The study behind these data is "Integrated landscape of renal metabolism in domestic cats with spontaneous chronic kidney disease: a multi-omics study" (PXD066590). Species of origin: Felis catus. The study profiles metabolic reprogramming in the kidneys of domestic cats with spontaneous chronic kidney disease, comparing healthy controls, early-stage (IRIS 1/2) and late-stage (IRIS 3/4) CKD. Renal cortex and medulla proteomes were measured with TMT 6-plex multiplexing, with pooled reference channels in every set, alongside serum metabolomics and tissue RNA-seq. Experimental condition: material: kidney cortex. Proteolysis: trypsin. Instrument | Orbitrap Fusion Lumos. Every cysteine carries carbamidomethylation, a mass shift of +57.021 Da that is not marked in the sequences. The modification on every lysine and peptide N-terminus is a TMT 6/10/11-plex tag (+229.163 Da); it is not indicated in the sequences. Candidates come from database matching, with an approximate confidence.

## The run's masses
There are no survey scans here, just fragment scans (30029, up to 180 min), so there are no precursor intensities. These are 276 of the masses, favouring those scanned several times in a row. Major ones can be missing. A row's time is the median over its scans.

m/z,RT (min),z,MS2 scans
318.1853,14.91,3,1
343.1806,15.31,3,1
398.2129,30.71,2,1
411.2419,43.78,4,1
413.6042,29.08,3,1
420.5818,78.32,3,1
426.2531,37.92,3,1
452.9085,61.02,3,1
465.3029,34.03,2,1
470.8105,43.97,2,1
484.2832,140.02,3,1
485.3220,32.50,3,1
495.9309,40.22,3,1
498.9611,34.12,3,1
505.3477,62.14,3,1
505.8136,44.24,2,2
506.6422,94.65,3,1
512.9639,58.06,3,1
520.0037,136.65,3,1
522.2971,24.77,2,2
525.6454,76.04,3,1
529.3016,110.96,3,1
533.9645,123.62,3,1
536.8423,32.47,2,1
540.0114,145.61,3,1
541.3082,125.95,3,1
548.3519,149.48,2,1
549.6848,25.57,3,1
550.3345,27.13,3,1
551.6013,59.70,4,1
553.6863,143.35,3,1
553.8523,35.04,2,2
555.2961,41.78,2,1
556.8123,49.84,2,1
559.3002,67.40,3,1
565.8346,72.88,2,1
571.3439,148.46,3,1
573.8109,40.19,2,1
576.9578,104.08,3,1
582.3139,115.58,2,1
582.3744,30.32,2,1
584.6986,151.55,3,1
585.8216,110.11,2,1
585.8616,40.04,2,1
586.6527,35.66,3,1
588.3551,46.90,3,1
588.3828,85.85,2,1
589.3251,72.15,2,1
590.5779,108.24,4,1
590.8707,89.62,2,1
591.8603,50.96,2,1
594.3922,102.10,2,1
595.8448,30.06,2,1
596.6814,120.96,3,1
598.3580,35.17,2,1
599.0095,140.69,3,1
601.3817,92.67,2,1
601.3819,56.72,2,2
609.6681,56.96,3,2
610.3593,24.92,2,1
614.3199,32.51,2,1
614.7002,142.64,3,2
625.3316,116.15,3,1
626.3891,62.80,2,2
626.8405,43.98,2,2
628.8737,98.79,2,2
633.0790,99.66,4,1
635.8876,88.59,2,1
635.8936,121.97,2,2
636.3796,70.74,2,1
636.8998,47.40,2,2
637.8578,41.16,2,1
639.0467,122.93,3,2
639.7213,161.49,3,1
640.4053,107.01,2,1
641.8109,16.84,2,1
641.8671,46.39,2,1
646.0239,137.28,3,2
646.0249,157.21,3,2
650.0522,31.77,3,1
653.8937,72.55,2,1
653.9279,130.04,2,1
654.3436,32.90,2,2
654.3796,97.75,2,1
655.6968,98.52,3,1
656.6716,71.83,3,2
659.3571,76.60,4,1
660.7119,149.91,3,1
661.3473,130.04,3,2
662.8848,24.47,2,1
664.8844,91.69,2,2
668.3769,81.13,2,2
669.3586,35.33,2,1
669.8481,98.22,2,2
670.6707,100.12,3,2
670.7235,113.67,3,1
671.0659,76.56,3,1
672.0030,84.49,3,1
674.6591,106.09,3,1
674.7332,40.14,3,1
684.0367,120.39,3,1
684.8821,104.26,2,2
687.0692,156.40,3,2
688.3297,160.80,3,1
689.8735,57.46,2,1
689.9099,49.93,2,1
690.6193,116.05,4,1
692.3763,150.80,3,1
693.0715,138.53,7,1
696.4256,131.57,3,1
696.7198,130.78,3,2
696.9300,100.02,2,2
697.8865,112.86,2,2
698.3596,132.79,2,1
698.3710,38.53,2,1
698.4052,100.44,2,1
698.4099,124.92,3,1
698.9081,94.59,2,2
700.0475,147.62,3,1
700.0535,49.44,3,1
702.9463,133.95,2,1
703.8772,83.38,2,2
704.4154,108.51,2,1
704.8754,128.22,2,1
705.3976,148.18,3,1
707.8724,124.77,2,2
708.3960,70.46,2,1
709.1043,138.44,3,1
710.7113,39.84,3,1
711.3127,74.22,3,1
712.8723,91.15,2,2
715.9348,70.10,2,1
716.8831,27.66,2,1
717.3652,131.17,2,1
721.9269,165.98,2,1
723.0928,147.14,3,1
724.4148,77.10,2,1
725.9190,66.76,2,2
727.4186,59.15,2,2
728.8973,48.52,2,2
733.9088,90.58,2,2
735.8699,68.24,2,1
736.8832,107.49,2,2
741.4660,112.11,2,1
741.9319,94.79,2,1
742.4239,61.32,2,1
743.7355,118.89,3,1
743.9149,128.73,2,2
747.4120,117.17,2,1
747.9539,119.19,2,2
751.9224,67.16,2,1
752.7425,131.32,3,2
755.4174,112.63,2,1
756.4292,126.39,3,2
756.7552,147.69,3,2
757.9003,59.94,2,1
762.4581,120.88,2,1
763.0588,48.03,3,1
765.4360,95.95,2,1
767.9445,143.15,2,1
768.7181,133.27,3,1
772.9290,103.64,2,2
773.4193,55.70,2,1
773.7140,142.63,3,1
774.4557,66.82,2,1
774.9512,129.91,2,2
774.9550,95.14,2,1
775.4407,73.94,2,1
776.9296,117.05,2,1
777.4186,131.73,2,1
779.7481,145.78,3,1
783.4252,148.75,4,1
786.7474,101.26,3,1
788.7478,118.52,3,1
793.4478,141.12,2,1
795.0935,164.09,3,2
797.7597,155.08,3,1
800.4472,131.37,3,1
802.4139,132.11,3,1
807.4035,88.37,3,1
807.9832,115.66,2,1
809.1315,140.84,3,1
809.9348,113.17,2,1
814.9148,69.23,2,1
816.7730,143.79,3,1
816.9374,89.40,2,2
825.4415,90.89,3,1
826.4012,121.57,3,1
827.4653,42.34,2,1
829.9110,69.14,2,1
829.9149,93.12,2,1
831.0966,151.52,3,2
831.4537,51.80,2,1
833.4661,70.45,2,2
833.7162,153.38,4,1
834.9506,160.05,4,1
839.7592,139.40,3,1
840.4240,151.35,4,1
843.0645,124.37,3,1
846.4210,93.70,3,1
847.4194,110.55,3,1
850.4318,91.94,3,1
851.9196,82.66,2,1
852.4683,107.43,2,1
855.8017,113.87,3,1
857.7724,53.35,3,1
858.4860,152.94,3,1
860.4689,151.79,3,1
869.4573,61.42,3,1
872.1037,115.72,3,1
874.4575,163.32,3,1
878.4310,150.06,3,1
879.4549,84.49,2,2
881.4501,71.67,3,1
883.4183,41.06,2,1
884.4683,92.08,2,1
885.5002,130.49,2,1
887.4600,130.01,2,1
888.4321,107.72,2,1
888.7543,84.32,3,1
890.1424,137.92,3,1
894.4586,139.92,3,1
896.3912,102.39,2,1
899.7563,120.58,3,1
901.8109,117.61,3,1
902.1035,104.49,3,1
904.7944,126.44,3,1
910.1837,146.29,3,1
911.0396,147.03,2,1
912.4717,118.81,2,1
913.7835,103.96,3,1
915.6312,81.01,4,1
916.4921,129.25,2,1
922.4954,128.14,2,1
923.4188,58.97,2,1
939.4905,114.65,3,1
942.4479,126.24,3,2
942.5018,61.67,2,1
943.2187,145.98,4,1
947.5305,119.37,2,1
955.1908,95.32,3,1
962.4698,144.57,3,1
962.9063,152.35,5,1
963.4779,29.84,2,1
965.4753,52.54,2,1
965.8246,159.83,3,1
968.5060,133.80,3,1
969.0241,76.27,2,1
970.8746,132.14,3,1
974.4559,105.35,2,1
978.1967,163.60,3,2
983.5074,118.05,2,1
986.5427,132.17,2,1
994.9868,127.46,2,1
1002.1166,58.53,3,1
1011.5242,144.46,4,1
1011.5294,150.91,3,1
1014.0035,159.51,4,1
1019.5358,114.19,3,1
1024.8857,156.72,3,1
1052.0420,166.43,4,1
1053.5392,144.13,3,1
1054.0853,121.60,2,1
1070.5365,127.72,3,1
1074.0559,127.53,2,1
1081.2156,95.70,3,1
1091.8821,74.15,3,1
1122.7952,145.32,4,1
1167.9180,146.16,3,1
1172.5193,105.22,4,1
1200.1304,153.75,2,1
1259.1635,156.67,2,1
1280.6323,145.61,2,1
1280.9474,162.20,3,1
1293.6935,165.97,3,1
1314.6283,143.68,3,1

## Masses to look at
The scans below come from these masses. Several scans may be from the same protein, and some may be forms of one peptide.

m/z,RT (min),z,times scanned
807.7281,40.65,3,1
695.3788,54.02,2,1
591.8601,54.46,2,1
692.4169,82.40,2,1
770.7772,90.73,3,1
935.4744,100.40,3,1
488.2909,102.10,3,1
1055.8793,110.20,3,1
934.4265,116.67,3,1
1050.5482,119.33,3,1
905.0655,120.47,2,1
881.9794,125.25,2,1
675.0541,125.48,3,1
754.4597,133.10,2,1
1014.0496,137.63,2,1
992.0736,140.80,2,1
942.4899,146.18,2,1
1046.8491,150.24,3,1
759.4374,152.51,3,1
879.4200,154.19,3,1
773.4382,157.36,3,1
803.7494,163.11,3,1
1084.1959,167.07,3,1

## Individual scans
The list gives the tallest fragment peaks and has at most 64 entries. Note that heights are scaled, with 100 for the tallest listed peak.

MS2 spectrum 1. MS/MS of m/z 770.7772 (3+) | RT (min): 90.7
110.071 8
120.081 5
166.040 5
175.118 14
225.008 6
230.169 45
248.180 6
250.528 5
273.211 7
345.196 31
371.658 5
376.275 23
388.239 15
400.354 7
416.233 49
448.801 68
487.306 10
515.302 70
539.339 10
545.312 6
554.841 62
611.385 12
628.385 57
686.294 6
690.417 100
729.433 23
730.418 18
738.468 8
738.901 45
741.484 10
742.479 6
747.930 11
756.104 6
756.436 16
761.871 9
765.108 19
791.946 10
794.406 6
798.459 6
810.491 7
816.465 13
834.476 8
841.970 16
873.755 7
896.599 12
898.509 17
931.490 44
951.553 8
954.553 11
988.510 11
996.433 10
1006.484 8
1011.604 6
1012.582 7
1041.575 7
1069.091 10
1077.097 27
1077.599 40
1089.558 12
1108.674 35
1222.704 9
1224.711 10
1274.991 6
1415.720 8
Peak annotations: none made
ID: no peptide assigned

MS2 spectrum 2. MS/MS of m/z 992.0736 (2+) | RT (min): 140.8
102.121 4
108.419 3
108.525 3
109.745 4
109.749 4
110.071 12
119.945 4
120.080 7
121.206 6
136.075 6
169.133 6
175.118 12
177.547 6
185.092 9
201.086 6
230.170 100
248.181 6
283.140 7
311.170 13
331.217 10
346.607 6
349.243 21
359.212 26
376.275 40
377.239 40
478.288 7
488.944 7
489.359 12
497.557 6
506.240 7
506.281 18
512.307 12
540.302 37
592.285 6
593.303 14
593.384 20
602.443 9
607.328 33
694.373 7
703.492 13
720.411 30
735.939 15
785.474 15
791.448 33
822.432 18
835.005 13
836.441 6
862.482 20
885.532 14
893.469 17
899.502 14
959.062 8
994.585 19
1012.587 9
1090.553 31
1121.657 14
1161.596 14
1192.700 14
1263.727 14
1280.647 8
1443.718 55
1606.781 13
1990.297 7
Peak annotations: 120.080 = imm F | 230.170 = cleaved tag | 331.217 = a1 | 359.212 = b1 | 376.275 = y1 | 478.288 = a2 | 489.359 = y2 | 506.281 = b2 | 602.443 = y3 | 607.328 = b3 | 703.492 = y4 | 720.411 = b4 | 791.448 = b5 | 862.482 = b6 | 1121.657 = y8 | 1192.700 = y9 | 1263.727 = y10 | 1280.647 = b10
ID: EFTLAASTTETLLK, high

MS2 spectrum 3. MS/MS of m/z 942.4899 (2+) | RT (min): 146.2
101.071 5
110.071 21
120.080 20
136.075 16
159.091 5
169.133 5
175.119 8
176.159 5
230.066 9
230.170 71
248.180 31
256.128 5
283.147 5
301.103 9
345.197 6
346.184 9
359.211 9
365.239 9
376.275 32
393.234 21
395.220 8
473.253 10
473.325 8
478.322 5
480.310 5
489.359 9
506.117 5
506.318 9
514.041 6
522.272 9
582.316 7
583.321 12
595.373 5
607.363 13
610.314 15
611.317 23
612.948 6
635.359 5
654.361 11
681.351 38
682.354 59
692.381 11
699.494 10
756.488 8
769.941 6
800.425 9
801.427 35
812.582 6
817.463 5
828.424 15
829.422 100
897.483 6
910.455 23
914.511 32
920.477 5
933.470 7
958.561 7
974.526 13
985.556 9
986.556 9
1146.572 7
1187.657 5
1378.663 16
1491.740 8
Peak annotations: 136.075 = imm Y | 175.119 = y1 | 230.170 = cleaved tag | 346.184 = y3 | 365.239 = a1 | 393.234 = b1 | 478.322 = a2 | 506.318 = b2 | 607.363 = b3 | 910.455 = b6 | 974.526 = y9 | 1146.572 = y11 | 1378.663 = y13 | 1491.740 = y14
ID: YLTMGDLTTALEGNR, high

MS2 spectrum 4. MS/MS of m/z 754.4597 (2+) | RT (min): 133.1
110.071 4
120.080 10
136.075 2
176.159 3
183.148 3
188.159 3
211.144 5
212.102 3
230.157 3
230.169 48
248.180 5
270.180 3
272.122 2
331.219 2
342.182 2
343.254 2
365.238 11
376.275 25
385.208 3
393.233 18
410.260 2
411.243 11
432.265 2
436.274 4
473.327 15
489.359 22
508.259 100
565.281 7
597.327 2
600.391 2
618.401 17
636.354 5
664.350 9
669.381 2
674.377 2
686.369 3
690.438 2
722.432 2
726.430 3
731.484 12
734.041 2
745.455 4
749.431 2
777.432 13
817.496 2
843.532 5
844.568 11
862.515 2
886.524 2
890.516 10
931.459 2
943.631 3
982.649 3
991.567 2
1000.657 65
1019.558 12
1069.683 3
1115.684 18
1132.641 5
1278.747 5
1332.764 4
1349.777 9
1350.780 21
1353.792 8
Peak annotations: none made
ID: no peptide assigned

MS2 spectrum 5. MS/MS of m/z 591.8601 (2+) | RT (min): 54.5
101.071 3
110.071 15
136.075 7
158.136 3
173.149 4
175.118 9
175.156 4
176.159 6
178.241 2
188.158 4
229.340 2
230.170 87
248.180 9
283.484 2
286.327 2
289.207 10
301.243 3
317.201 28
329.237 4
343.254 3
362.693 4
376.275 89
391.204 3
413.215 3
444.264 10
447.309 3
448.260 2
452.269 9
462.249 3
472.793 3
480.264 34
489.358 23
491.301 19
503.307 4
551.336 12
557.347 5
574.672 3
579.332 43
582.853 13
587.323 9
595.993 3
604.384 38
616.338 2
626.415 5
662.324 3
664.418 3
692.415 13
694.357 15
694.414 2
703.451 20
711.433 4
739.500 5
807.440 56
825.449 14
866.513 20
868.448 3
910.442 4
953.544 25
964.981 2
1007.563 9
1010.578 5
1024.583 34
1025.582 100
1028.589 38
Peak annotations: none made
ID: no confident match

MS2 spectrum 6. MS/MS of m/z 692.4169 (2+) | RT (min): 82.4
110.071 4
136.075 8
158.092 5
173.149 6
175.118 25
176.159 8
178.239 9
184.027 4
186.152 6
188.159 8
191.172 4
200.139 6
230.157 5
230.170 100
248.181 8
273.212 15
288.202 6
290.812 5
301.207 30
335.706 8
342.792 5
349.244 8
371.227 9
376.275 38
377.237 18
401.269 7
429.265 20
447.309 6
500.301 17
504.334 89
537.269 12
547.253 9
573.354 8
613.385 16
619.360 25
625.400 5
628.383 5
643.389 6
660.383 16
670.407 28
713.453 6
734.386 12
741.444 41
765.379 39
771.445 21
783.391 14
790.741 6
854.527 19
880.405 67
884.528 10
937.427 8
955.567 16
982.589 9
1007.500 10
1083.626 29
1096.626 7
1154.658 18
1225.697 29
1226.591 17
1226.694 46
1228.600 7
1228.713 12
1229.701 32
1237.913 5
Peak annotations: 158.092 = y1-NH3 | 175.118 = y1 | 230.170 = cleaved tag | 273.212 = a1 | 288.202 = y2 | 301.207 = b1 | 401.269 = a2 | 429.265 = b2 | 500.301 = b3 | 613.385 = b4 | 643.389 = y5 | 670.407 = b5 | 713.453 = a6 | 741.444 = b6 | 771.445 = y7 | 854.527 = b7 | 884.528 = y8 | 955.567 = y9 | 982.589 = b8 | 1083.626 = y10 | 1096.626 = b9
ID: AQALGALQNIR, high

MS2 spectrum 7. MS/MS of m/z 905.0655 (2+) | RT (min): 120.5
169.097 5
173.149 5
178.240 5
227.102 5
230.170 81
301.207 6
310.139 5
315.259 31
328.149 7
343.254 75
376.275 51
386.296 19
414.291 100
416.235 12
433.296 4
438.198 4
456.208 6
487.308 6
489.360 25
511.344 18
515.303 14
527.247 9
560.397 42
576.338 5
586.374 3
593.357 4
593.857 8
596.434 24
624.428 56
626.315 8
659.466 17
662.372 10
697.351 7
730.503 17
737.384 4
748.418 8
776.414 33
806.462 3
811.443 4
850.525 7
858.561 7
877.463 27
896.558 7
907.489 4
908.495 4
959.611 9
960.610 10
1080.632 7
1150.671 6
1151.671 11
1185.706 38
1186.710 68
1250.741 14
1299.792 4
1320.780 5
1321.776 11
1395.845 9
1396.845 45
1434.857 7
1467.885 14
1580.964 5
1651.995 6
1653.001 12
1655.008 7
Peak annotations: 169.097 = internal AP | 227.102 = internal PE | 230.170 = cleaved tag | 310.139 = internal PET-H2O | 315.259 = a1 | 328.149 = internal PET | 343.254 = b1 | 376.275 = y1 | 386.296 = a2 | 414.291 = b2 | 456.208 = internal PETQ | 489.360 = y2 | 511.344 = b3 | 527.247 = internal PETQA | 560.397 = y3 | 593.357 = y9^2 | 596.434 = a4 | 624.428 = b4 | 626.315 = internal PETQAV | 659.466 = y4 | 730.503 = y5 | 850.525 = b6 | 858.561 = y6 | 896.558 = precursor-NH3^2 | 959.611 = y7 | 960.610 = y7+i | 1150.671 = b9 | 1185.706 = y9 | 1320.780 = b11 | 1395.845 = y11
ID: LAPIPETQAVAIK, high

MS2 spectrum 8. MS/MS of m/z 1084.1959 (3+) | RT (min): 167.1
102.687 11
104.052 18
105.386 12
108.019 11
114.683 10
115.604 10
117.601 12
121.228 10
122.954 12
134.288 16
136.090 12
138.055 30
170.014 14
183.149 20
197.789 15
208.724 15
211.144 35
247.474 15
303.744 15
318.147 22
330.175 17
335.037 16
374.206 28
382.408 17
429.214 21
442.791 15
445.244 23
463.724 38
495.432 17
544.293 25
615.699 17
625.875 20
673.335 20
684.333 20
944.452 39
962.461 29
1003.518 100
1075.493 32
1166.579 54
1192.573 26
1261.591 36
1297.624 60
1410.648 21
Peak annotations: 104.052 = imm M | 183.149 = internal PL-CO | 211.144 = internal PL | 318.147 = internal SMV | 374.206 = internal PLY | 429.214 = internal SMPL | 445.244 = internal PLYA | 544.293 = b3 | 673.335 = b4 | 944.452 = b7-H2O | 962.461 = b7 | 1003.518 = y8 | 1075.493 = b8-H2O | 1166.579 = y9 | 1192.573 = b9 | 1261.591 = b10-H2O | 1297.624 = y10 | 1410.648 = b11
ID: NEAETTSMVSMPLYAVMYPVFNELER, fairly high

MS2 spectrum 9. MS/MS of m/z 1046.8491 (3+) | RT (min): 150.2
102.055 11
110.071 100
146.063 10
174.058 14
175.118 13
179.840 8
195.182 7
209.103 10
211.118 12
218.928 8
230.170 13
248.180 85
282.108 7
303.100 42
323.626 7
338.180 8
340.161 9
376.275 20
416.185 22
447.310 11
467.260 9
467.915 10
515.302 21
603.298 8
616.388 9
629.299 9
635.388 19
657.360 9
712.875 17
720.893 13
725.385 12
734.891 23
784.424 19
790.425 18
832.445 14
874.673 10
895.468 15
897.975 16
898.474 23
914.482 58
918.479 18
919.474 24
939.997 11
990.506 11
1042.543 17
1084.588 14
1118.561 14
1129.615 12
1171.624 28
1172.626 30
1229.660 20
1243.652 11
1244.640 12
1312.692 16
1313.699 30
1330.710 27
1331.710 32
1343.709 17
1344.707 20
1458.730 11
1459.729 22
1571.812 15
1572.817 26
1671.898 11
Peak annotations: 102.055 = imm E | 230.170 = cleaved tag | 376.275 = y1 | 447.310 = y2 | 515.302 = b3 | 635.388 = y4 | 790.425 = b5 | 895.468 = y6 | 919.474 = b6 | 990.506 = b7 | 1042.543 = y7 | 1118.561 = b8
ID: AVDFQEAQSYADDNSLLFMETSAK, fairly high

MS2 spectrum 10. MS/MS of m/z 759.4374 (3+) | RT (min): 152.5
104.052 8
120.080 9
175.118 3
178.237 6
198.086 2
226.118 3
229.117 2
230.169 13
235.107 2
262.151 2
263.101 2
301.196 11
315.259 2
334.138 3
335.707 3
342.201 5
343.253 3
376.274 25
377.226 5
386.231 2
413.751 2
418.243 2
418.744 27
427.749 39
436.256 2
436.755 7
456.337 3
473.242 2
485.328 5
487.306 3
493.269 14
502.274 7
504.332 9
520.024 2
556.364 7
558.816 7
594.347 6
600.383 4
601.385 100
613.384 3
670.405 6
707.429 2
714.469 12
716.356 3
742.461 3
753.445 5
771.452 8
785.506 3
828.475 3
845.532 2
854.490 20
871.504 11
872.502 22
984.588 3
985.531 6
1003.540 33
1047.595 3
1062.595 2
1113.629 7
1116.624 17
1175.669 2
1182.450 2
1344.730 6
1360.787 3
Peak annotations: 104.052 = imm M | 120.080 = imm F | 226.118 = internal PQ | 229.117 = internal ID | 230.169 = cleaved tag | 235.107 = internal DF-CO | 263.101 = internal DF | 301.196 = y3^2 | 334.138 = internal DFA | 342.201 = internal IID | 376.274 = y1 | 473.242 = internal MIID | 485.328 = b3 | 487.306 = y2-NH3 | 504.332 = y2 | 556.364 = b4 | 601.385 = y3 | 613.384 = b5 | 670.405 = b6 | 714.469 = y4 | 771.452 = b7 | 785.506 = y5 | 854.490 = b8-H2O | 872.502 = b8 | 985.531 = b9-H2O | 1003.540 = b9 | 1047.595 = y7 | 1116.624 = b10 | 1344.730 = b12
ID: AALAGGTTMIIDFAIPQK, high

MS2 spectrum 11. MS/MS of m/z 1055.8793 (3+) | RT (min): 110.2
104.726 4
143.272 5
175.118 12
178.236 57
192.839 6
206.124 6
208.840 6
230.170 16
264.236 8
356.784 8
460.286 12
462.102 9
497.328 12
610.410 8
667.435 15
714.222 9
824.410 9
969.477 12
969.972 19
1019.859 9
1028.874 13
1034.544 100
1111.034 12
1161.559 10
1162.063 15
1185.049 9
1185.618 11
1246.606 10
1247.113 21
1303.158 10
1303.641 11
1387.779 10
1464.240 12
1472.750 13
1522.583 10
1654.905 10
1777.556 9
Peak annotations: 175.118 = y1 | 230.170 = cleaved tag | 460.286 = y4 | 497.328 = b3-CH4SO | 610.410 = b4-CH4SO | 667.435 = b5-CH4SO | 969.477 = y17^2 | 969.972 = y17^2+i | 1034.544 = precursor-CH4SO^3 | 1111.034 = y20^2 | 1161.559 = y21^2 | 1162.063 = y21^2+i | 1185.618 = y11 | 1246.606 = y23^2 | 1247.113 = y23^2+i | 1303.158 = y24^2
ID: M(+15.99)LALGITGPEGHELCRPEAVEAEATLR, fairly high

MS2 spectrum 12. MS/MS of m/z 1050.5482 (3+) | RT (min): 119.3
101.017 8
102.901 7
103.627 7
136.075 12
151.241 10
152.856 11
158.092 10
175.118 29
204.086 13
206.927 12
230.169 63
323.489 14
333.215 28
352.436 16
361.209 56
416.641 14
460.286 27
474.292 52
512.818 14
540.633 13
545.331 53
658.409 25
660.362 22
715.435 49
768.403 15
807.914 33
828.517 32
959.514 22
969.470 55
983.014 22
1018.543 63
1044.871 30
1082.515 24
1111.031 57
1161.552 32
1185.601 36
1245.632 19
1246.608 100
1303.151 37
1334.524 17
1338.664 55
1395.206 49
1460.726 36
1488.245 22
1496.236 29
Against scan 11, the neutral mass is about 15.99 Da lighter. The peaks in common include that scan's y1, y4, y11, y17^2, y20^2, y21^2, y23^2 and y24^2.
Peak annotations: 158.092 = y1-NH3 | 175.118 = y1 | 230.169 = cleaved tag | 333.215 = a1 | 361.209 = b1 | 460.286 = y4 | 474.292 = b2 | 545.331 = b3 | 658.409 = b4 | 660.362 = y6 | 715.435 = b5 | 768.403 = b13^2 | 807.914 = y14^2 | 828.517 = b6 | 959.514 = y9 | 969.470 = y17^2 | 983.014 = b16^2 | 1044.871 = precursor-NH3^3 | 1082.515 = y19^2 | 1111.031 = y20^2 | 1161.552 = y21^2 | 1185.601 = y11 | 1245.632 = b21^2 | 1246.608 = y23^2 | 1303.151 = y24^2 | 1338.664 = y25^2 | 1395.206 = y26^2 | 1488.245 = b26^2
ID: MLALGITGPEGHELCRPEAVEAEATLR, high

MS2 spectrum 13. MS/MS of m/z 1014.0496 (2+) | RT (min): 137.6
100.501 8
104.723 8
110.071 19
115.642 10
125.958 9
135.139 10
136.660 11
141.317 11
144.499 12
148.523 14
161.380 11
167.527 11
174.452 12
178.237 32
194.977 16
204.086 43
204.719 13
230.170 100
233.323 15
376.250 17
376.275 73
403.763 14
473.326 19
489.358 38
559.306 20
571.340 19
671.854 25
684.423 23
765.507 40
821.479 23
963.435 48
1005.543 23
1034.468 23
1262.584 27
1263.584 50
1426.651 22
Peak annotations: 230.170 = cleaved tag | 376.275 = y1 | 489.358 = y2 | 559.306 = b4 | 765.507 = y4 | 963.435 = b8 | 1005.543 = precursor-NH3^2 | 1034.468 = b9 | 1262.584 = b11
ID: GGNTMTGDAIDYLIK, fairly high

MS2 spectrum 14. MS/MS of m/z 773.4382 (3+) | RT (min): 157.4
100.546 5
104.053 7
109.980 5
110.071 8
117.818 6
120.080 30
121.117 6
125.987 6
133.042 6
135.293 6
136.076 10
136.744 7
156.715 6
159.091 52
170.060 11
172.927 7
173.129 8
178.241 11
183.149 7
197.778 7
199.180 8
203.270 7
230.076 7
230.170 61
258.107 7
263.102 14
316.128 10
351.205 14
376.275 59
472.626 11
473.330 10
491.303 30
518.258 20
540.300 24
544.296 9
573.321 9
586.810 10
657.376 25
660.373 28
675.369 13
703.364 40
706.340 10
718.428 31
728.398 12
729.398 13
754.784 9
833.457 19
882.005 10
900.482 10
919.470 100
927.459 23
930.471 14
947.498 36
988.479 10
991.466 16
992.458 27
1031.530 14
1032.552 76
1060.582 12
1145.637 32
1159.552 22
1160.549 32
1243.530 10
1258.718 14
Peak annotations: 120.080 = imm F | 230.076 = internal ND | 230.170 = cleaved tag | 263.102 = internal FD | 351.205 = y4-NH3^2 | 376.275 = y1 | 491.303 = y2 | 544.296 = b3 | 657.376 = b4 | 718.428 = y4 | 833.457 = y5 | 919.470 = b6 | 930.471 = y6-NH3 | 947.498 = y6 | 1032.552 = b7 | 1060.582 = y7 | 1145.637 = b8 | 1258.718 = b9
ID: EQGLFDLIIINDNLDK, high

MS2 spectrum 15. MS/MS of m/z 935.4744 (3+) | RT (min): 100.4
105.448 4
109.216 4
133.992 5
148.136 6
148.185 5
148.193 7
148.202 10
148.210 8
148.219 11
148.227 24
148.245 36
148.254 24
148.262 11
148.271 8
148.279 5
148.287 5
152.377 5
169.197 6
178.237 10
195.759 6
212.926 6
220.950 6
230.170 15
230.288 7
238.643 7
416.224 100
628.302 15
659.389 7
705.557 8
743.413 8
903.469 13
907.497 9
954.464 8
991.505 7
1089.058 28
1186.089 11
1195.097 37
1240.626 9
Peak annotations: none made
ID: not identified

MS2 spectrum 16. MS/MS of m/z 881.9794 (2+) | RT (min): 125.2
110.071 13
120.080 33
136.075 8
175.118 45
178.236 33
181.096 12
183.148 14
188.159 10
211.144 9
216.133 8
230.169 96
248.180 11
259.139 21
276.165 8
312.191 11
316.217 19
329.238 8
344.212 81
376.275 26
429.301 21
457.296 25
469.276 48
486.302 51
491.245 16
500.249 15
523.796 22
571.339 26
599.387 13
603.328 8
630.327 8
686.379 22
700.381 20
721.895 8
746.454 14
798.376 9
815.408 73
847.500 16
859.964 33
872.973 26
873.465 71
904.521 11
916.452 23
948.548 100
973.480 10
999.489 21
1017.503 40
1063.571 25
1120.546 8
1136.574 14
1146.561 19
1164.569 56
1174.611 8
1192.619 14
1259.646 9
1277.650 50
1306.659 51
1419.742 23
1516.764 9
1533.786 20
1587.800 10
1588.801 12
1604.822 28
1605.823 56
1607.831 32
Peak annotations: 120.080 = imm F | 175.118 = y1 | 183.148 = internal LP-CO | 211.144 = internal LP | 230.169 = cleaved tag | 259.139 = y2-NH3 | 276.165 = y2 | 312.191 = internal PLT | 316.217 = a1 | 344.212 = b1 | 429.301 = a2 | 457.296 = b2 | 469.276 = y4-NH3 | 486.302 = y4 | 571.339 = b3 | 599.387 = y5 | 700.381 = b4 | 746.454 = y6 | 798.376 = b5-NH3 | 815.408 = b5 | 847.500 = y7 | 872.973 = precursor-H2O^2 | 873.465 = precursor-NH3^2 | 916.452 = b6 | 948.548 = y8 | 999.489 = b7-H2O | 1017.503 = b7 | 1063.571 = y9 | 1136.574 = a8 | 1146.561 = b8-H2O | 1164.569 = b8 | 1174.611 = y10-H2O | 1192.619 = y10 | 1259.646 = b9-H2O | 1277.650 = b9 | 1306.659 = y11 | 1419.742 = y12
ID: NLNEDTTFLPLTR, high

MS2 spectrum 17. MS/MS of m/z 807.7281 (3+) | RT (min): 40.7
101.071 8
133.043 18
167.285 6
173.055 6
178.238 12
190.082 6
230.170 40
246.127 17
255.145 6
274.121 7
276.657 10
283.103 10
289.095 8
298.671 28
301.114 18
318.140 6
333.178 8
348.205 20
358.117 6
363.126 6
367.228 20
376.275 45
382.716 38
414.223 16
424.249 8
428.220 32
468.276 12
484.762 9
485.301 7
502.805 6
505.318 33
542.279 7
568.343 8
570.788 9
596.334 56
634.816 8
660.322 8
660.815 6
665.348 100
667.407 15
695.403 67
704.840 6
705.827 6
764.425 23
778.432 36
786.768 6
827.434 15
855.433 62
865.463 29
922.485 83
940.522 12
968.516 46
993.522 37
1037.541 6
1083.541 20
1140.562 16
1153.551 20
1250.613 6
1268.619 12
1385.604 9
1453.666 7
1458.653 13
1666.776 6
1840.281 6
Peak annotations: 101.071 = imm Q | 133.043 = imm C(cam) | 173.055 = internal N(+0.98)G | 230.170 = cleaved tag | 246.127 = internal CI-CO | 274.121 = internal CI | 289.095 = internal QC | 298.671 = b3^2 | 301.114 = internal N(+0.98)GQ | 333.178 = y3^2 | 348.205 = b4^2 | 367.228 = b1 | 376.275 = y1 | 428.220 = b5^2 | 468.276 = b2 | 484.762 = b6^2 | 505.318 = y2 | 542.279 = b7^2 | 568.343 = a3 | 570.788 = b8^2 | 596.334 = b3 | 634.816 = b9^2 | 660.815 = y10-H2O^2 | 665.348 = y3 | 667.407 = a4 | 695.403 = b4 | 705.827 = b10-H2O^2 | 778.432 = y4 | 827.434 = a5 | 855.433 = b5 | 865.463 = y5 | 922.485 = y6 | 940.522 = a6 | 968.516 = b6 | 993.522 = y7 | 1083.541 = b7 | 1140.562 = b8 | 1153.551 = y8 | 1250.613 = b9-H2O | 1268.619 = b9 | 1453.666 = y11
ID: HTQVCIN(+0.98)GQCAGSICEK, high

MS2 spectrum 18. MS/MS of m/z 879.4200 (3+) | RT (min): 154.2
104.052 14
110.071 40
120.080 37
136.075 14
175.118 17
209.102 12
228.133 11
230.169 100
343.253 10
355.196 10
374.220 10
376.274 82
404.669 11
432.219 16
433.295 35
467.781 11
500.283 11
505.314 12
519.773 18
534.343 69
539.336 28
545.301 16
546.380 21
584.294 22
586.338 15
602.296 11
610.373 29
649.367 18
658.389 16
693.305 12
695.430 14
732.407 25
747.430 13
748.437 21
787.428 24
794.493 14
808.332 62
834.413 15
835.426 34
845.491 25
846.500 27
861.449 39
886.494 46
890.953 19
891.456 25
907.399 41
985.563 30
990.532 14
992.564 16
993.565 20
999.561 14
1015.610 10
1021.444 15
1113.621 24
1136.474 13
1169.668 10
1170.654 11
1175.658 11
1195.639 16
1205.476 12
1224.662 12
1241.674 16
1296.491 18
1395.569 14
Peak annotations: 175.118 = y1 | 230.169 = cleaved tag | 432.219 = y3 | 545.301 = y4 | 658.389 = y5 | 693.305 = b4 | 787.428 = y6 | 808.332 = b5 | 886.494 = y7 | 907.399 = b6 | 985.563 = y8 | 1021.444 = b7 | 1113.621 = y9 | 1136.474 = b8 | 1224.662 = y10-NH3 | 1241.674 = y10 | 1296.491 = b9 | 1395.569 = b10
ID: TDSCDVNDCVQQVVELLQER, high

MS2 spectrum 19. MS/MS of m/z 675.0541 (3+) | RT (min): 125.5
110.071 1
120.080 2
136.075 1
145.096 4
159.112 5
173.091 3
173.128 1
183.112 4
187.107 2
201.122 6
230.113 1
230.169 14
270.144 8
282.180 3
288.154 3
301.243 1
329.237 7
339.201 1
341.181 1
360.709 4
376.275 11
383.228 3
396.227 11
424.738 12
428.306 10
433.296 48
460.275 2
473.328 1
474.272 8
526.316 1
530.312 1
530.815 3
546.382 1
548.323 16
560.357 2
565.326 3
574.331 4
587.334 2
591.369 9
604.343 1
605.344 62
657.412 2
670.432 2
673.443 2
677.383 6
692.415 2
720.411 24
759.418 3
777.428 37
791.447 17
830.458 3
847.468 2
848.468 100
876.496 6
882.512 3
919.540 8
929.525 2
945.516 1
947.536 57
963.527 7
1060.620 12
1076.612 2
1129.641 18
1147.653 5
Peak annotations: 136.075 = imm Y | 145.096 = internal TA-CO | 159.112 = internal SV-CO | 173.091 = internal TA | 173.128 = internal LS-CO | 183.112 = internal LS-H2O | 187.107 = internal SV | 201.122 = internal LS | 230.113 = internal TAG | 230.169 = cleaved tag | 270.144 = internal SVT-H2O | 288.154 = internal SVT | 301.243 = a1 | 329.237 = b1 | 376.275 = y1 | 428.306 = b2 | 433.296 = y2 | 530.312 = y3-H2O | 548.323 = y3 | 587.334 = y4-H2O | 591.369 = b3 | 605.344 = y4 | 692.415 = a4 | 720.411 = b4 | 759.418 = y6-H2O | 777.428 = y6 | 791.447 = b5 | 830.458 = b6-H2O | 848.468 = b6 | 876.496 = y7 | 919.540 = a7 | 929.525 = b7-H2O | 945.516 = y8-H2O | 947.536 = b7 | 963.527 = y8 | 1060.620 = b8 | 1076.612 = y9 | 1129.641 = b9-H2O | 1147.653 = b9
ID: VVYEAGVLSVTAGDGK, high

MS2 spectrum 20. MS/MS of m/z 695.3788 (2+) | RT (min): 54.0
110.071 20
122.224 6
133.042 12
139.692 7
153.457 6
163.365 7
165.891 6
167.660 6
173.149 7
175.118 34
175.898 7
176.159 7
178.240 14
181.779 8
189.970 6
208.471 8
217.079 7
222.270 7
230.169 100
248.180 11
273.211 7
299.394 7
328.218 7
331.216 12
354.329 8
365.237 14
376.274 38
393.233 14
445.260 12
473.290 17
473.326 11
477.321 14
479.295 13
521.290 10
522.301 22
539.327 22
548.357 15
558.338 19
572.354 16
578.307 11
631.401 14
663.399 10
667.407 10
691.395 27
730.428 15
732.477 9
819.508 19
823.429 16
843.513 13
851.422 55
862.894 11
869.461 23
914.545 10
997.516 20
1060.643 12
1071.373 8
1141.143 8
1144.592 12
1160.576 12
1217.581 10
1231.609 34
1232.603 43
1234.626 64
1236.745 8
Peak annotations: 133.042 = imm C(cam) | 175.118 = y1 | 230.169 = cleaved tag | 365.237 = a1 | 393.233 = b1 | 521.290 = b2 | 522.301 = y5-NH3 | 539.327 = y5 | 578.307 = b3 | 663.399 = a4 | 691.395 = b4 | 823.429 = a5 | 851.422 = b5 | 869.461 = y8 | 997.516 = y9 | 1144.592 = b8
ID: YQGLCPPVAR, high
Probable co-eluting peptide: TAAVSAIATK, 2+, precursor 695.94. Ions: 376.274 = y1 | 473.290 = b3 | 477.321 = y2 | 548.357 = y3 | 572.354 = b4 | 730.428 = b6 | 732.477 = y5 | 819.508 = y6 | 843.513 = b7 | 914.545 = b8 | 1060.643 = y9

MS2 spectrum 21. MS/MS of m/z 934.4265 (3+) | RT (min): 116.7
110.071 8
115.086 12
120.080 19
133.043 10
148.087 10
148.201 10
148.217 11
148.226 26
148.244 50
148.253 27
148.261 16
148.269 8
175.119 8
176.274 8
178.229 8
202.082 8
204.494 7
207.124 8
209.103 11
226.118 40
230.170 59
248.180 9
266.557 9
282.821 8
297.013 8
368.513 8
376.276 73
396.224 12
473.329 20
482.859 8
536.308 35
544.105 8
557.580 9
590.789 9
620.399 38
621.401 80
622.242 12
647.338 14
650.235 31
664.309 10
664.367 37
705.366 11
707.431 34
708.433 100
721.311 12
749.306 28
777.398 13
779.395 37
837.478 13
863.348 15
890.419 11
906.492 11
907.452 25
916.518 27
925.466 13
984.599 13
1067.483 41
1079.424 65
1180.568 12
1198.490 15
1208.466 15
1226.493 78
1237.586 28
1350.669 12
Peak annotations: none made
ID: unassigned

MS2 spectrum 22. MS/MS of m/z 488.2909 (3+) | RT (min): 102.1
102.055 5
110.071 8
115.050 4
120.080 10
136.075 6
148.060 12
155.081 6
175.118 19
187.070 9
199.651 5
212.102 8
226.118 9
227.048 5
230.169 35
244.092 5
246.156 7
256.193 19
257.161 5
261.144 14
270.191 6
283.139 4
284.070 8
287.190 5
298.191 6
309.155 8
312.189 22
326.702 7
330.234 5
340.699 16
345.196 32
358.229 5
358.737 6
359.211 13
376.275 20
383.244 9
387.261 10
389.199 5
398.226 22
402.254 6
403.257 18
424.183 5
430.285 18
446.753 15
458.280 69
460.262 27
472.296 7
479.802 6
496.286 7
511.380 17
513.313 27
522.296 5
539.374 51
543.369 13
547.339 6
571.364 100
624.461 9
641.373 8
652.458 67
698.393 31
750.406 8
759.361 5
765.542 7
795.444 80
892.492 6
Peak annotations: 115.050 = internal GG | 155.081 = internal PG | 175.118 = y1 | 212.102 = internal PGG | 226.118 = internal GAP | 230.169 = cleaved tag | 257.161 = y5^2 | 270.191 = y2-H2O | 283.139 = internal PGGA | 309.155 = internal PPGG | 345.196 = b1 | 398.226 = y9^2 | 430.285 = a2 | 446.753 = y10^2 | 458.280 = b2 | 496.286 = y5-NH3 | 513.313 = y5 | 543.369 = a3 | 571.364 = b3 | 641.373 = y7 | 698.393 = y8 | 795.444 = y9 | 892.492 = y10
ID: DLLPPGGAPAGLR, high

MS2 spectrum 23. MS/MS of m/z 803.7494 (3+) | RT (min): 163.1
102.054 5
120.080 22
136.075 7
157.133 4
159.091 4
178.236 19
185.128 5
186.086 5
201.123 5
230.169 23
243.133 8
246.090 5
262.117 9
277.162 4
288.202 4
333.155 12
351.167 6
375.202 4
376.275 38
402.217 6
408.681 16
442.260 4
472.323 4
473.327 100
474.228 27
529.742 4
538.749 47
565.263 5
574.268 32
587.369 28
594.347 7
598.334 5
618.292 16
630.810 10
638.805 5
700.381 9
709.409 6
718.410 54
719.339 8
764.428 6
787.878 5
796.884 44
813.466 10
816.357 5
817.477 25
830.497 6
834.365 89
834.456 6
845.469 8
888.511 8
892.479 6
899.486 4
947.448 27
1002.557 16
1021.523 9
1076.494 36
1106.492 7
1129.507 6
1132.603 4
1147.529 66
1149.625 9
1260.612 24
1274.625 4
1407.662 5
Peak annotations: 102.054 = imm E | 120.080 = imm F | 157.133 = internal AL-CO | 185.128 = internal AL | 186.086 = internal NA | 230.169 = cleaved tag | 243.133 = internal LE | 246.090 = internal MN | 262.117 = internal FN | 333.155 = internal FNA | 375.202 = internal LFN | 376.275 = y1 | 402.217 = b2 | 473.327 = y2 | 587.369 = y3 | 618.292 = b4 | 718.410 = y4 | 719.339 = b5 | 816.357 = b6-H2O | 817.477 = y5 | 834.365 = b6 | 888.511 = y6 | 947.448 = b7 | 1002.557 = y7 | 1076.494 = b8 | 1129.507 = b9-H2O | 1132.603 = y8-NH3 | 1147.529 = b9 | 1149.625 = y8 | 1260.612 = b10
ID: GDSETDLEALFNAVMNPK, high

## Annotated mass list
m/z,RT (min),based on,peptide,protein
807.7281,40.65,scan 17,HTQVCIN(+0.98)GQCAGSICEK,ADAM10
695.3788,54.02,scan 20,YQGLCPPVAR,ACE
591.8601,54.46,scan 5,unlabelled,-
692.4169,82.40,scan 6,AQALGALQNIR,COL12A1
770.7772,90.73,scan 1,unlabelled,-
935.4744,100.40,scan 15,unlabelled,-
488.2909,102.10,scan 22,DLLPPGGAPAGLR,DPYS
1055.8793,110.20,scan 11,M(+15.99)LALGITGPEGHELCRPEAVEAEATLR,DPYS
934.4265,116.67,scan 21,unlabelled,-
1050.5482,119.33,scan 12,MLALGITGPEGHELCRPEAVEAEATLR,DPYS
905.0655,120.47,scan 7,LAPIPETQAVAIK,PODXL
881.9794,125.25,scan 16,NLNEDTTFLPLTR,THOP1
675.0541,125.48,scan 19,VVYEAGVLSVTAGDGK,DPYS
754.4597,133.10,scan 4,unlabelled,-
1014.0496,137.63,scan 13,GGNTMTGDAIDYLIK,COL12A1
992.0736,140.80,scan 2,EFTLAASTTETLLK,COL12A1
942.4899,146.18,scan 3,YLTMGDLTTALEGNR,BCAT1
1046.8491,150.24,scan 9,AVDFQEAQSYADDNSLLFMETSAK,RAB5A
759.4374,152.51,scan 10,AALAGGTTMIIDFAIPQK,DPYS
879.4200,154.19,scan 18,TDSCDVNDCVQQVVELLQER,PAPSS1
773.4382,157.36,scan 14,EQGLFDLIIINDNLDK,GUK1
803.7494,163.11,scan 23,GDSETDLEALFNAVMNPK,YAP1
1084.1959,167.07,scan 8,NEAETTSMVSMPLYAVMYPVFNELER,PDCD10

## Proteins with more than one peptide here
- Scans 2, 6 and 13: 3 peptides of Collagen type XII alpha 1 chain (COL12A1, A0ABI7XGY5). These scans cover residues 69-82, 214-228 and 2384-2394 of its 3062 residues.
- Scans 10, 11, 12, 19 and 22: 4 peptides of Dihydropyrimidinase (DPYS, I4DDA6). These scans cover residues 38-50, 89-106, 206-232 and 446-461 of its 519 residues.